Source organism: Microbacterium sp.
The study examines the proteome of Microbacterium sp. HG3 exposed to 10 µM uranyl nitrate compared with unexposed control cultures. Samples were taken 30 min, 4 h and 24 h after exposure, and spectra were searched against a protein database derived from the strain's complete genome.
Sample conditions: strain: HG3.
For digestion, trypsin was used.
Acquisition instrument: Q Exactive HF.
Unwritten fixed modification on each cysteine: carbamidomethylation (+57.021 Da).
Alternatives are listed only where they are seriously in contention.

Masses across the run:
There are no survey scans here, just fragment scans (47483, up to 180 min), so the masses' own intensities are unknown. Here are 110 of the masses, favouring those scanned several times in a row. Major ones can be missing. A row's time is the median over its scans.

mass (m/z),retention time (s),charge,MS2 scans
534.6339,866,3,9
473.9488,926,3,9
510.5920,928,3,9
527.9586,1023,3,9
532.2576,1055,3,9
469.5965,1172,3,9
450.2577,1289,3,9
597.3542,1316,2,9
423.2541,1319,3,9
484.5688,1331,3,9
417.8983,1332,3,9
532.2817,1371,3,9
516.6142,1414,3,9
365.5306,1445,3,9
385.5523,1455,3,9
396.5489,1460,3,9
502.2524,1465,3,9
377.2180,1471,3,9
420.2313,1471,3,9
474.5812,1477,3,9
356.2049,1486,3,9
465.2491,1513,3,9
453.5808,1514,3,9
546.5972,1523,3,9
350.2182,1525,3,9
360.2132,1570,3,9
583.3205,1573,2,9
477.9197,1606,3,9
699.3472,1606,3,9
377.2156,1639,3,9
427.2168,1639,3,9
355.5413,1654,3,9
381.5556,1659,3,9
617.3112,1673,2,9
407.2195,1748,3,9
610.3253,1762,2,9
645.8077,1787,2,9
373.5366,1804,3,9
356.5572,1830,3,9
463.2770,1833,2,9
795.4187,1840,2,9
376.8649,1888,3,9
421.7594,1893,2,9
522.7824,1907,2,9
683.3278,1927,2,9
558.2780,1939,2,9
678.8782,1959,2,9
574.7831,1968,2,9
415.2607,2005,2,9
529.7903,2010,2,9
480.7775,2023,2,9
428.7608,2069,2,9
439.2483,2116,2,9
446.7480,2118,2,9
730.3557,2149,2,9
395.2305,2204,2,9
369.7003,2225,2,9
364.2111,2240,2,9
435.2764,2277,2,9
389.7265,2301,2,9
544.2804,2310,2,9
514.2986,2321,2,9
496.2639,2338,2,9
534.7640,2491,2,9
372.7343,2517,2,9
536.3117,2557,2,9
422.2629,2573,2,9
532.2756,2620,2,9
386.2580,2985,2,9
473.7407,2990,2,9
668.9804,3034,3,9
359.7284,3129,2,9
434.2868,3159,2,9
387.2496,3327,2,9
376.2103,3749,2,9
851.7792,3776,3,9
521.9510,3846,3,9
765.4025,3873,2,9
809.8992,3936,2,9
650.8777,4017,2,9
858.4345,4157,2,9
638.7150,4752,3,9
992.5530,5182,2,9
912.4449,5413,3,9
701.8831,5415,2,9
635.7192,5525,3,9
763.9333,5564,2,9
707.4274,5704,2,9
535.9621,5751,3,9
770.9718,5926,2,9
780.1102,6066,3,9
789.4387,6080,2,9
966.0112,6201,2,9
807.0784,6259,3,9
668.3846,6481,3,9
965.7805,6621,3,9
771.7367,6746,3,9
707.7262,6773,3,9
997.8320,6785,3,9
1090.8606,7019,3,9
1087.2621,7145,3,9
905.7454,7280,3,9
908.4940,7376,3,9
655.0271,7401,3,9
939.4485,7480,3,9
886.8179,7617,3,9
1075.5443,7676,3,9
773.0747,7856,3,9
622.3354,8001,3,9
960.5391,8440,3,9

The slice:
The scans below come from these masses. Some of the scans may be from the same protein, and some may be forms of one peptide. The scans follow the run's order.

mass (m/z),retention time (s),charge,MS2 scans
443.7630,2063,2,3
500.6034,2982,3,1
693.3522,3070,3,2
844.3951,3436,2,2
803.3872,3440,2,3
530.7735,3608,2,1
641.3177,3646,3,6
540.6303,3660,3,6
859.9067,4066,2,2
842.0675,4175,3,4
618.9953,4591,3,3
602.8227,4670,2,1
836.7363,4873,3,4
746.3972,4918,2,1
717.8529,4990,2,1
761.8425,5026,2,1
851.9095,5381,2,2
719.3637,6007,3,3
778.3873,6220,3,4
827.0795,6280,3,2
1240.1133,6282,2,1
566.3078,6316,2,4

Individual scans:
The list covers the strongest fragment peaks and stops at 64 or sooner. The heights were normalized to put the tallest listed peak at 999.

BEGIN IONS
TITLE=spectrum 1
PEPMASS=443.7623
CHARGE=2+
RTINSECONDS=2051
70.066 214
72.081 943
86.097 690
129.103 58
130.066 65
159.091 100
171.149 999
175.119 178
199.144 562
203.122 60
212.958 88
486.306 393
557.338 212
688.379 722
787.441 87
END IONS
Candidate sequences:
1) VVMAPLTR (prob. 0.99)
Marked peaks: 175.119 is y1, 486.306 is y4, 557.338 is y5, 688.379 is y6, 787.441 is y7, 199.144 is b2, 171.149 is a2, 70.066 is imm P, 72.081 is imm V, 86.097 is imm L/I

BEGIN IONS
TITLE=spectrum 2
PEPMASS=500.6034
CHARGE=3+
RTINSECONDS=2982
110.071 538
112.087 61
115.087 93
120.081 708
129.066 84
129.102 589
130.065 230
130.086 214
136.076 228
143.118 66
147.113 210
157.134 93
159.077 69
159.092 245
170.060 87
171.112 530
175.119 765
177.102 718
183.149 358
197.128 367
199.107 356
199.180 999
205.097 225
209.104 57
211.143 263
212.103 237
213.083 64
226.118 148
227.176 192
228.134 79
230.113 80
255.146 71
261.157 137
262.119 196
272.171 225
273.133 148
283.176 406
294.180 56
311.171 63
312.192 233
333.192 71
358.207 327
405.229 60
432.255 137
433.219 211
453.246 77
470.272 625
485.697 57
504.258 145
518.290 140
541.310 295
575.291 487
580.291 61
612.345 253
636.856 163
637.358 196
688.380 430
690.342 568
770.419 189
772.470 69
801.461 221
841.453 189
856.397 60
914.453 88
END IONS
Candidate sequences:
1) GFGAGVAVASAAAPTPR (prob. 0.99)
Marked peaks: 175.119 is y1, 272.171 is y2, 470.272 is y4, 541.310 is y5, 612.345 is y6, 770.419 is y8, 841.453 is y9, 205.097 is b2, 262.119 is b3, 255.146 is y2-NH3, 453.246 is y4-NH3, 333.192 is y7-H2O^2+, 177.102 is a2, 212.103 is internal ASA-H2O, 228.134 is internal AGV, 230.113 is internal ASA, 311.171 is internal AAAP, 112.087 is imm R-NH3, 120.081 is imm F
Probable second peptide in the scan: TPLIAGNWK/2 at m/z 500.28, with 147.113 is y1, 199.107 is b2, 312.192 is b3, 504.258 is y4, 575.291 is y5, 688.380 is y6, 801.461 is y7

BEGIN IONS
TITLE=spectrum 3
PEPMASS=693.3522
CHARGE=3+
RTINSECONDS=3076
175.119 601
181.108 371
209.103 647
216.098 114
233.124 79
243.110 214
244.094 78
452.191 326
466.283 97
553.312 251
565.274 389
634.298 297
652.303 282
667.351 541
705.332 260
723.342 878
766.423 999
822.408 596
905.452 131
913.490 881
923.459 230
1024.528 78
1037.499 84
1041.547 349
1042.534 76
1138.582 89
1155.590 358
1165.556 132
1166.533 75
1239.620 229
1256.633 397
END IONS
Candidate sequences:
1) HANEISAVTNQFVNSYKR (prob. 0.99)
Marked peaks: 175.119 is y1, 466.283 is y3, 553.312 is y4, 667.351 is y5, 766.423 is y6, 913.490 is y7, 1041.547 is y8, 1155.590 is y9, 1256.633 is y10, 209.103 is b2, 452.191 is b4, 565.274 is b5, 652.303 is b6, 723.342 is b7, 822.408 is b8, 923.459 is b9, 1037.499 is b10, 1165.556 is b11, 1024.528 is y8-NH3, 1239.620 is y10-NH3, 634.298 is b6-H2O, 705.332 is b7-H2O, 905.452 is b9-H2O, 181.108 is a2, 216.098 is internal TN, 243.110 is internal NQ, 244.094 is internal NE

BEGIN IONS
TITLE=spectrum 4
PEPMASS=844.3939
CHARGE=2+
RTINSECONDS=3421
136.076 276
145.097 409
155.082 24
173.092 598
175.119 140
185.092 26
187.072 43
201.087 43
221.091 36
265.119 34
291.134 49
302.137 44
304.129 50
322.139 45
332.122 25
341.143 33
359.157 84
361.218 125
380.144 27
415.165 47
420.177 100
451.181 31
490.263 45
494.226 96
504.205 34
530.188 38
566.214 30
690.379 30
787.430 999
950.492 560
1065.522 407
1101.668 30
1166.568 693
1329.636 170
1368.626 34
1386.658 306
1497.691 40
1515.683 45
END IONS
Candidate sequences:
1) TAEGYTDYPSLESVR (prob. 0.99)
Marked peaks: 175.119 is y1, 361.218 is y3, 490.263 is y4, 690.379 is y6, 787.430 is y7, 950.492 is y8, 1065.522 is y9, 1166.568 is y10, 1329.636 is y11, 1386.658 is y12, 1515.683 is y13, 173.092 is b2, 302.137 is b3, 359.157 is b4, 1368.626 is y12-H2O, 1497.691 is y13-H2O, 155.082 is b2-H2O, 341.143 is b4-H2O, 504.205 is b5-H2O, 145.097 is a2, 185.092 is internal PS, 187.072 is internal EG, 201.087 is internal AE, 221.091 is internal GY, 265.119 is internal YT, 304.129 is internal GYT-H2O, 322.139 is internal GYT, 380.144 is internal YTD, 451.181 is internal EGYT, 136.076 is imm Y

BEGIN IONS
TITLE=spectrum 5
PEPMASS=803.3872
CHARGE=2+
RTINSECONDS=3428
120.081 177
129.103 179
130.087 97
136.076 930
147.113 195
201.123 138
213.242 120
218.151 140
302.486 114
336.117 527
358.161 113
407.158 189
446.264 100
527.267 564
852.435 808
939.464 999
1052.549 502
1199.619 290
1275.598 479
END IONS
Candidate sequences:
1) GDYAFLSPIDHTNR (prob. 0.90)
Marked peaks: 527.267 is y4, 852.435 is y7, 939.464 is y8, 1052.549 is y9, 1199.619 is y10, 336.117 is b3, 407.158 is b4, 201.123 is internal LS, 120.081 is imm F, 136.076 is imm Y

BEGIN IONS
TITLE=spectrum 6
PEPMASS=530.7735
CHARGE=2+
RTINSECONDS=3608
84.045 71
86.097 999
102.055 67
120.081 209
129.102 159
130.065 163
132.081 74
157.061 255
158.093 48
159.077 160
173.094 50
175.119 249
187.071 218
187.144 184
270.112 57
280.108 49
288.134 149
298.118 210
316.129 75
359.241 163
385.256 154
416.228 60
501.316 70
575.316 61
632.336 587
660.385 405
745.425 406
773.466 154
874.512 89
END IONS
Candidate sequences:
1) EWLGTDALR (prob. 0.99)
Marked peaks: 175.119 is y1, 359.241 is y3, 575.316 is y5, 632.336 is y6, 745.425 is y7, 316.129 is b2, 158.093 is y1-NH3, 298.118 is b2-H2O, 102.055 is a1, 288.134 is a2, 159.077 is internal GT, 84.045 is imm E-H2O, 86.097 is imm L/I
Probable second peptide in the scan: GETIQFPLR/2 at m/z 530.79, with 187.071 is b2, 385.256 is y3, 660.385 is y5, 773.466 is y6, 874.512 is y7

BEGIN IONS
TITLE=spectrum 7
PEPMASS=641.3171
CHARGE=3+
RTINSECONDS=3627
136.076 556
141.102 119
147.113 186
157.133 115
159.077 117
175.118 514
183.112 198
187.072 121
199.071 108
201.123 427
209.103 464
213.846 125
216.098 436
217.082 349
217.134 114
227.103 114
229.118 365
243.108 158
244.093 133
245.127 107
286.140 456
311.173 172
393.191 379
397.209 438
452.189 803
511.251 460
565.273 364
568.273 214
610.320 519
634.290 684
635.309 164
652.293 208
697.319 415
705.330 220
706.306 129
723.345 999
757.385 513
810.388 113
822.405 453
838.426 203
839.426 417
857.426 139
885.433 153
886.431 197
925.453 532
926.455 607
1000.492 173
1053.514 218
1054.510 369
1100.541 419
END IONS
Against scan 3, this peptide measures about 156.11 Da lighter. Shared peaks include that scan's b2, b4, b5, b7 and b8. Shifted by that mass: scan 3's y4 to 397.209 (y3 here), y5 to 511.251 (y4 here), y6 to 610.320 (y5 here), y7 to 757.385 (y6 here), y10 to 1100.541 (y9 here).
Candidate sequences:
1) HANEISAVTNQFVNSYK (prob. 0.99)
Marked peaks: 147.113 is y1, 397.209 is y3, 511.251 is y4, 610.320 is y5, 757.385 is y6, 1100.541 is y9, 857.426 is y15^2+, 209.103 is b2, 452.189 is b4, 565.273 is b5, 723.345 is b7, 822.405 is b8, 634.290 is b6-H2O, 705.330 is b7-H2O, 635.309 is p-H2O^3+, 159.077 is internal SA, 183.112 is internal IS-H2O, 201.123 is internal IS, 216.098 is internal TN, 243.108 is internal NQ, 244.093 is internal NE, 136.076 is imm Y

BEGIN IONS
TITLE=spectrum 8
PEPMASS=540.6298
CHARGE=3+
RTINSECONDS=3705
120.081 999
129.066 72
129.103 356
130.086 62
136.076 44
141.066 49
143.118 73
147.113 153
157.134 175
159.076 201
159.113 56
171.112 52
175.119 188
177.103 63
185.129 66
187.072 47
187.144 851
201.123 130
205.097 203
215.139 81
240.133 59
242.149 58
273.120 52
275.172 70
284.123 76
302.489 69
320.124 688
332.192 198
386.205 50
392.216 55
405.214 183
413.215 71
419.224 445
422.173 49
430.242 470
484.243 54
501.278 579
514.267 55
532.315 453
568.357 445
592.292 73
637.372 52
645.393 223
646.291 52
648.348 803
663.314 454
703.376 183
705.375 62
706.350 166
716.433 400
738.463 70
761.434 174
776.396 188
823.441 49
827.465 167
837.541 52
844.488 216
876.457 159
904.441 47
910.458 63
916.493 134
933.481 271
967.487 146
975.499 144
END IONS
Candidate sequences:
1) KTTNSMIQAILSGQK (prob. 0.99)
Marked peaks: 147.113 is y1, 275.172 is y2, 332.192 is y3, 419.224 is y4, 645.393 is y6, 716.433 is y7, 844.488 is y8, 663.314 is b6, 776.396 is b7, 975.499 is b9, 129.103 is y1-H2O, 130.086 is y1-NH3, 827.465 is y8-NH3, 514.267 is b5-H2O, 646.291 is b6-NH3, 273.120 is internal SGQ, 386.205 is internal LSGQ
Probable second peptide in the scan: SFRSDLPLLAETSGK/3 at m/z 540.96, with 392.216 is y4, 592.292 is y6, 705.375 is y7, 706.350 is b6, 916.493 is b8

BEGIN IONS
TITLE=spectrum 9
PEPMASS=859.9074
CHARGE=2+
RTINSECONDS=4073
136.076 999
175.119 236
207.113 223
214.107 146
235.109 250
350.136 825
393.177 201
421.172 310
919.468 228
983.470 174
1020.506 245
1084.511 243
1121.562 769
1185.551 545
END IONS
Candidate sequences:
1) YADALTTADNIM[Oxidation]TFR (prob. 0.99)
Marked peaks: 175.119 is y1, 983.470 is y8, 1084.511 is y9, 1185.551 is y10, 235.109 is b2, 350.136 is b3, 421.172 is b4, 919.468 is y8-CH4SO, 1020.506 is y9-CH4SO, 1121.562 is y10-CH4SO, 207.113 is a2, 393.177 is a4, 136.076 is imm Y

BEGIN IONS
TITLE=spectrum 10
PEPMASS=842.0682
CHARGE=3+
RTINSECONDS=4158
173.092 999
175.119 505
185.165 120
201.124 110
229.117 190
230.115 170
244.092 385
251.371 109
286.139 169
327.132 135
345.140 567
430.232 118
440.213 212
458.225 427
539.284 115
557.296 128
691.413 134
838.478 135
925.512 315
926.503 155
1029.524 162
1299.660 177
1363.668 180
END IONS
Candidate sequences:
1) TAGDLVEATSDTGSFM[Oxidation]SFSSTLKR (prob. 0.90)
Marked peaks: 175.119 is y1, 691.413 is y6, 838.478 is y7, 925.512 is y8, 1363.668 is y12, 173.092 is b2, 230.115 is b3, 345.140 is b4, 458.225 is b5, 557.296 is b6, 327.132 is b4-H2O, 440.213 is b5-H2O, 539.284 is b6-H2O, 430.232 is a5, 201.124 is internal DL-CO, 229.117 is internal DL, 244.092 is internal AGD, 286.139 is internal GDL

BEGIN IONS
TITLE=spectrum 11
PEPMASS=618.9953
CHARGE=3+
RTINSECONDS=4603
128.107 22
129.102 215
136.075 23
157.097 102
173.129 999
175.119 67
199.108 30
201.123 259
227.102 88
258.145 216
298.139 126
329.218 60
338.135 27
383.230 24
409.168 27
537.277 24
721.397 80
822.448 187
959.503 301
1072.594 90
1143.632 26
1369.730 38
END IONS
Candidate sequences:
1) SLGVEPEAIHTALQSFR (prob. 0.99)
Marked peaks: 175.119 is y1, 537.277 is y4, 721.397 is y6, 822.448 is y7, 959.503 is y8, 1072.594 is y9, 1143.632 is y10, 1369.730 is y12, 201.123 is b2, 258.145 is b3, 173.129 is a2, 129.102 is internal GV-CO, 157.097 is internal GV, 199.108 is internal EP-CO, 227.102 is internal EP, 298.139 is internal PEA

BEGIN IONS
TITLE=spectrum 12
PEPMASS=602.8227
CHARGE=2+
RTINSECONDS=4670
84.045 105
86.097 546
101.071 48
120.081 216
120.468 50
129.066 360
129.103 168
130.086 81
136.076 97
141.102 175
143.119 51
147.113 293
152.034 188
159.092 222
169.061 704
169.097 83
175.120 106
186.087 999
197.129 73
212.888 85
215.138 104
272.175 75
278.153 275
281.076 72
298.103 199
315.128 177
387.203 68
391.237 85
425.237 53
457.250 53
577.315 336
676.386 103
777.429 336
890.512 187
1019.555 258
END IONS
Candidate sequences:
1) GQELTVWIMK (prob. 0.99)
Marked peaks: 147.113 is y1, 278.153 is y2, 391.237 is y3, 577.315 is y4, 676.386 is y5, 777.429 is y6, 890.512 is y7, 1019.555 is y8, 186.087 is b2, 315.128 is b3, 129.103 is y1-H2O, 130.086 is y1-NH3, 169.061 is b2-NH3, 298.103 is b3-NH3, 197.129 is internal LT-H2O, 215.138 is internal LT, 387.203 is internal TVW, 84.045 is imm E-H2O, 86.097 is imm L/I, 101.071 is imm Q, 159.092 is imm W

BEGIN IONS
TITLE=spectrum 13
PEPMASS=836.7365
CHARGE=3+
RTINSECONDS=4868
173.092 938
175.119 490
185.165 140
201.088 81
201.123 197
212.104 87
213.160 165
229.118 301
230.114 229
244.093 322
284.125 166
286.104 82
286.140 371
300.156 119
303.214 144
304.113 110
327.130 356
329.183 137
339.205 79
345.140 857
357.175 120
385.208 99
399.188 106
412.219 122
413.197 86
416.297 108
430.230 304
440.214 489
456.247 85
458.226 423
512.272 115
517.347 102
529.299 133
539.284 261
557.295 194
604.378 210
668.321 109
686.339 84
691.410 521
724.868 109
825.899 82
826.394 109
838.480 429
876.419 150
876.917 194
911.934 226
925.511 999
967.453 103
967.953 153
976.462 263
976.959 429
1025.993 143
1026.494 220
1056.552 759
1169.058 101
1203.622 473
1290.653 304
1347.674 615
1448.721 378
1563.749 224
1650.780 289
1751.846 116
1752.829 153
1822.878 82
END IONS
Against scan 10, the neutral mass is about 16.00 Da lighter. Recurring here: scan 10's b3, b4, b5, b6, y1, y6, y7 and y8. Moved by the same mass: scan 10's y12 to 1347.674.
Candidate sequences:
1) TAGDLVEATSDTGSFMSFSSTLKR (prob. 0.99)
Marked peaks: 175.119 is y1, 303.214 is y2, 416.297 is y3, 517.347 is y4, 604.378 is y5, 691.410 is y6, 838.480 is y7, 925.511 is y8, 1056.552 is y9, 1203.622 is y10, 1290.653 is y11, 1347.674 is y12, 1448.721 is y13, 724.868 is y13^2+, 1563.749 is y14, 1650.780 is y15, 825.899 is y15^2+, 876.419 is y16^2+, 1822.878 is y17, 911.934 is y17^2+, 976.462 is y18^2+, 1025.993 is y19^2+, 173.092 is b2, 230.114 is b3, 345.140 is b4, 458.226 is b5, 557.295 is b6, 686.339 is b7, 967.453 is y18-H2O^2+, 967.953 is y18-NH3^2+, 212.104 is b3-H2O, 327.130 is b4-H2O, 440.214 is b5-H2O, 539.284 is b6-H2O, 668.321 is b7-H2O, 430.230 is a5, 529.299 is a6, 185.165 is internal LV-CO, 201.088 is internal EA, 201.123 is internal DL-CO, 213.160 is internal LV, 229.118 is internal DL, 244.093 is internal AGD, 286.104 is internal TSD-H2O, 286.140 is internal GDL, 300.156 is internal VEA, 304.113 is internal TSD, 357.175 is internal AGDL, 385.208 is internal GDLV, 826.394 is y15^2+ M+1, 876.917 is y16^2+ M+1, 976.959 is y18^2+ M+1, 1026.494 is y19^2+ M+1

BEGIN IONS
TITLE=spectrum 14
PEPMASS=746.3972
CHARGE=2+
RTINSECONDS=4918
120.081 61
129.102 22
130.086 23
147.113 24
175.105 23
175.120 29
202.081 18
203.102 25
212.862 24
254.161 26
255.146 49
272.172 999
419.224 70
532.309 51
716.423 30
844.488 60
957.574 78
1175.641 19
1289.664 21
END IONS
Relative to scan 8, the neutral mass is about 128.09 Da lighter. Shared peaks include that scan's y1, y4, y7 and y8.
Candidate sequences:
1) TTNSMIQAILSGQK (prob. 0.99)
Marked peaks: 147.113 is y1, 419.224 is y4, 532.309 is y5, 716.423 is y7, 844.488 is y8, 957.574 is y9, 1175.641 is y11, 203.102 is b2, 129.102 is y1-H2O, 130.086 is y1-NH3, 175.105 is a2

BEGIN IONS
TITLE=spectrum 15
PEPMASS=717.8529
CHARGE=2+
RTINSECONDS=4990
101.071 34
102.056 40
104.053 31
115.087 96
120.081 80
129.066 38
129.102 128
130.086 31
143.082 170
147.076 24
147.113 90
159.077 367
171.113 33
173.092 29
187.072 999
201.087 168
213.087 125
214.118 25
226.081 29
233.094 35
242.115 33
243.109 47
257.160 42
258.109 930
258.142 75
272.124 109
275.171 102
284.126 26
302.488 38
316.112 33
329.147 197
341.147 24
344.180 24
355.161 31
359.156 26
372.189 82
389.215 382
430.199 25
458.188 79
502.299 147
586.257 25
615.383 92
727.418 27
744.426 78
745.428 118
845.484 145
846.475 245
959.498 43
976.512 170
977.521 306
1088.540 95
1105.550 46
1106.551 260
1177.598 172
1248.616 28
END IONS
Candidate sequences:
1) DAAAEMTELLNQK via the M+1 peak (prob. 0.99)
Marked peaks: 147.113 is y1, 275.171 is y2, 389.215 is y3, 502.299 is y4, 615.383 is y5, 744.426 is y6, 976.512 is y8, 1105.550 is y9, 187.072 is b2, 258.109 is b3, 329.147 is b4, 458.188 is b5, 129.102 is y1-H2O, 130.086 is y1-NH3, 257.160 is y2-H2O, 258.142 is y2-NH3, 372.189 is y3-NH3, 1088.540 is y9-NH3, 159.077 is a2, 115.087 is internal AA-CO, 143.082 is internal AA, 173.092 is internal AE-CO, 201.087 is internal AE, 214.118 is internal AAA, 233.094 is internal MT, 243.109 is internal NQ, 272.124 is internal AAE, 344.180 is internal TEL, 101.071 is imm Q, 102.056 is imm E, 104.053 is imm M, 745.428 is y6 M+1, 977.521 is y8 M+1, 1106.551 is y9 M+1

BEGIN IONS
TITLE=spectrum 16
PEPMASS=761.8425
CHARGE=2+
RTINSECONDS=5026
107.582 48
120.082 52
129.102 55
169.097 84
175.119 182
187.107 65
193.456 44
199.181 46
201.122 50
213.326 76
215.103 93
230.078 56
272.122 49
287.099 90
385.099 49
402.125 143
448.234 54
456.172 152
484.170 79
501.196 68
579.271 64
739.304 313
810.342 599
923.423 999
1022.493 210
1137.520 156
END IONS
Candidate sequences:
1) VDGNDVLACMAAMR (prob. 0.99)
Marked peaks: 175.119 is y1, 448.234 is y4, 579.271 is y5, 739.304 is y6, 810.342 is y7, 923.423 is y8, 1022.493 is y9, 1137.520 is y10, 215.103 is b2, 272.122 is b3, 501.196 is b5, 484.170 is b5-NH3, 187.107 is a2, 230.078 is internal ND, 287.099 is internal DGN, 402.125 is internal DGND

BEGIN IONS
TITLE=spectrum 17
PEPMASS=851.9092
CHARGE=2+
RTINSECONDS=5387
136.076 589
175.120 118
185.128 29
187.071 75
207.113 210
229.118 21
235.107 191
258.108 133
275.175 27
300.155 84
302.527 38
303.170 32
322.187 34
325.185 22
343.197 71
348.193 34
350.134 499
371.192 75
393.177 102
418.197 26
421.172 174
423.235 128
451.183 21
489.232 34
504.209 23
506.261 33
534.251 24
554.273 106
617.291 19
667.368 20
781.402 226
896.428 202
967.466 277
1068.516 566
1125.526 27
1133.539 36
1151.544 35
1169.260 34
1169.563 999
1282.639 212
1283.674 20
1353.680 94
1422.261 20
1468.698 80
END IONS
Compared with scan 9, this peptide measures about 16.00 Da lighter. Recurring here: that scan's b2, b3, b4 and y1. Shifted by that mass: that scan's y8 to 967.466, y9 to 1068.516, y10 to 1169.563.
Candidate sequences:
1) YADALTTADNIMTFR (prob. 0.99)
Marked peaks: 175.120 is y1, 322.187 is y2, 423.235 is y3, 554.273 is y4, 781.402 is y6, 896.428 is y7, 967.466 is y8, 1068.516 is y9, 1169.563 is y10, 1282.639 is y11, 1353.680 is y12, 1468.698 is y13, 235.107 is b2, 350.134 is b3, 421.172 is b4, 534.251 is b5, 1151.544 is y10-H2O, 617.291 is b6-H2O, 207.113 is a2, 393.177 is a4, 506.261 is a5, 185.128 is internal AL, 187.071 is internal AD, 258.108 is internal ADA, 300.155 is internal DAL, 371.192 is internal ADAL, 136.076 is imm Y

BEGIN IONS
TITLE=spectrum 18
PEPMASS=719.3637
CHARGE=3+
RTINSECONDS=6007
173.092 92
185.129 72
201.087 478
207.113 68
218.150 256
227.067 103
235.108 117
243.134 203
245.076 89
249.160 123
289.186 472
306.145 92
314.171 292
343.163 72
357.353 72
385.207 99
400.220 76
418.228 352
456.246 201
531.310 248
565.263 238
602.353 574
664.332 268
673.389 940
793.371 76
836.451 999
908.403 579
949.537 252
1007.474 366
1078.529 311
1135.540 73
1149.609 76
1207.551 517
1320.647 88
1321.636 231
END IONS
Candidate sequences:
1) KSGEYVEDVAELYAAIEAAK (prob. 0.99)
Marked peaks: 218.150 is y2, 289.186 is y3, 418.228 is y4, 531.310 is y5, 602.353 is y6, 673.389 is y7, 836.451 is y8, 949.537 is y9, 1149.609 is y11, 565.263 is b5, 664.332 is b6, 793.371 is b7, 908.403 is b8, 1007.474 is b9, 1207.551 is b11, 1320.647 is b12, 400.220 is y4-H2O, 173.092 is internal AE-CO, 185.129 is internal AI, 201.087 is internal AE, 207.113 is internal YA-CO, 227.067 is internal ED-H2O, 235.108 is internal YA, 243.134 is internal EL, 245.076 is internal ED, 306.145 is internal YAA, 314.171 is internal AEL, 385.207 is internal AAIE

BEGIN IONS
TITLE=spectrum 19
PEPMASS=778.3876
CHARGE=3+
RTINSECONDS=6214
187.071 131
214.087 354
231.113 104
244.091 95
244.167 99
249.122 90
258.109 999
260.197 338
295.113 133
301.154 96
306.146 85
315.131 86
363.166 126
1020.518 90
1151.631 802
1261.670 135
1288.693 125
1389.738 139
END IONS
Candidate sequences:
1) AADAGFTFYTHPEIEFYLLK (prob. 0.90)
Marked peaks: 260.197 is y2, 1151.631 is y9, 1288.693 is y10, 1389.738 is y11, 258.109 is b3, 187.071 is internal AD, 231.113 is internal FT-H2O, 244.091 is internal DAG, 249.122 is internal FT, 306.146 is internal GFT, 315.131 is internal ADAG

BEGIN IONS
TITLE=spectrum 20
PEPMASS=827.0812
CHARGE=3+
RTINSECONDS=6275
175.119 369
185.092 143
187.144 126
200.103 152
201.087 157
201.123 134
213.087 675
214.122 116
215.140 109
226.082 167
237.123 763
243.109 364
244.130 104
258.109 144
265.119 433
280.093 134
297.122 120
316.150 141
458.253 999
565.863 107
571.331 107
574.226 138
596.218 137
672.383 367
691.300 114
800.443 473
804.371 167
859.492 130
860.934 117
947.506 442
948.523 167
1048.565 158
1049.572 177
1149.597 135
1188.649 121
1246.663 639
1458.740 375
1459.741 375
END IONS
Candidate sequences:
1) TYESDLLAQPDPTTFQTLPWR (prob. 0.90)
Marked peaks: 175.119 is y1, 458.253 is y3, 571.331 is y4, 672.383 is y5, 800.443 is y6, 947.506 is y7, 1048.565 is y8, 1149.597 is y9, 1246.663 is y10, 1458.740 is y12, 265.119 is b2, 596.218 is b5, 691.300 is b6-H2O, 804.371 is b7-H2O, 237.123 is a2, 185.092 is internal PD-CO, 187.144 is internal TL-CO, 200.103 is internal AQ, 213.087 is internal PD, 215.140 is internal TL, 316.150 is internal SDL, 1049.572 is y8 M+1, 1459.741 is y12 M+1

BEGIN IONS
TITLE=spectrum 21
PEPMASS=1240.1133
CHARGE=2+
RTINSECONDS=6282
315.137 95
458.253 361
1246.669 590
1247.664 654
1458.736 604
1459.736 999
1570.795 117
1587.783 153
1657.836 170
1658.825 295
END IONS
The same neutral mass as scan 20, at another charge and at about the same time. Recurring here: that scan's y3, y10 and y12.
Candidate sequences:
1) TYESDLLAQPDPTTFQTLPWR (prob. 0.60)
Marked peaks: 458.253 is y3, 1246.669 is y10, 1458.736 is y12, 1657.836 is y14, 1247.664 is y10 M+1, 1459.736 is y12 M+1

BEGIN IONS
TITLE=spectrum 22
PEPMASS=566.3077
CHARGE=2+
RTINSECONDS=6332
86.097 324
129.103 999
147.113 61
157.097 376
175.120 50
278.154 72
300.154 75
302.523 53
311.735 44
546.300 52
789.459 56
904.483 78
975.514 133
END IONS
Candidate sequences:
1) GVADLLDAVMK (prob. 0.99)
Marked peaks: 147.113 is y1, 278.154 is y2, 789.459 is y7, 904.483 is y8, 975.514 is y9, 157.097 is b2, 129.103 is a2, 300.154 is internal ADL, 86.097 is imm L/I

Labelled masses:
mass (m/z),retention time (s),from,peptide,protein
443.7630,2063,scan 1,VVMAPLTR,Alkene reductase (A0A4Y4BDB6)
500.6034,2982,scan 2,GFGAGVAVASAAAPTPR,-
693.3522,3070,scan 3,HANEISAVTNQFVNSYKR,glnA
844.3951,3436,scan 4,TAEGYTDYPSLESVR,Alkene reductase (A0A4Y4BDB6)
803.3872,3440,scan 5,GDYAFLSPIDHTNR,Aspartate ammonia-lyase (A0AAJ5V9R9)
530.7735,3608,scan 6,EWLGTDALR,-
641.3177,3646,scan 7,HANEISAVTNQFVNSYK,glnA
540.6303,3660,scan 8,KTTNSMIQAILSGQK,Sugar ABC transporter substrate-binding protein (A0AAJ6APM6)
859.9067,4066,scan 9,YADALTTADNIM[Oxidation]TFR,a variant or close relative of glnA
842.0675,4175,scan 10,TAGDLVEATSDTGSFM[Oxidation]SFSSTLKR,Aspartate ammonia-lyase (A0AAJ5V9R9)
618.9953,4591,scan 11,SLGVEPEAIHTALQSFR,a variant or close relative of murD
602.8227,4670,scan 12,GQELTVWIMK,Sugar ABC transporter substrate-binding protein (A0AAJ6APM6)
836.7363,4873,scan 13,TAGDLVEATSDTGSFMSFSSTLKR,Aspartate ammonia-lyase (A0AAJ5V9R9)
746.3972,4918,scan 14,TTNSMIQAILSGQK,Sugar ABC transporter substrate-binding protein (A0AAJ6APM6)
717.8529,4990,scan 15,DAAAEMTELLNQK via the M+1 peak,Sugar ABC transporter substrate-binding protein (A0AAJ6APM6)
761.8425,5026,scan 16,VDGNDVLACMAAMR,-
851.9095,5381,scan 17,YADALTTADNIMTFR,a variant or close relative of glnA
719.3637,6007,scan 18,KSGEYVEDVAELYAAIEAAK,-
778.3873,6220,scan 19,AADAGFTFYTHPEIEFYLLK,glnA
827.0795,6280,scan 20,TYESDLLAQPDPTTFQTLPWR,glnA
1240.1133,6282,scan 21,TYESDLLAQPDPTTFQTLPWR (uncertain),"glnA, if the peptide is right"
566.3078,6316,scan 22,GVADLLDAVMK,-

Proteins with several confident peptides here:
- Scans 1 and 4: 2 peptides of Alkene reductase (MLI01_27880, A0A4Y4BDB6, Microbacterium maritypicum). These scans cover residues 18-25 and 345-359 of its 362 residues.
- Scans 3, 7, 9, 17, 19 and 20: 5 peptides of Type I glutamate--ammonia ligase (glnA, A0ACD4BAU1, Microbacterium maritypicum) or of its close relatives. Scan 21 may belong here too.
- Scans 5, 10 and 13: 2 peptides of Aspartate ammonia-lyase (PWF71_09765, A0AAJ5V9R9, Microbacterium maritypicum). These scans cover residues 130-143 and 266-289 of its 486 residues.
- Scans 8, 12, 14 and 15: 4 peptides of Sugar ABC transporter substrate-binding protein (PWF71_03990, A0AAJ6APM6, Microbacterium maritypicum). These scans cover residues 35-44, 395-409 and 417-429 of its 429 residues.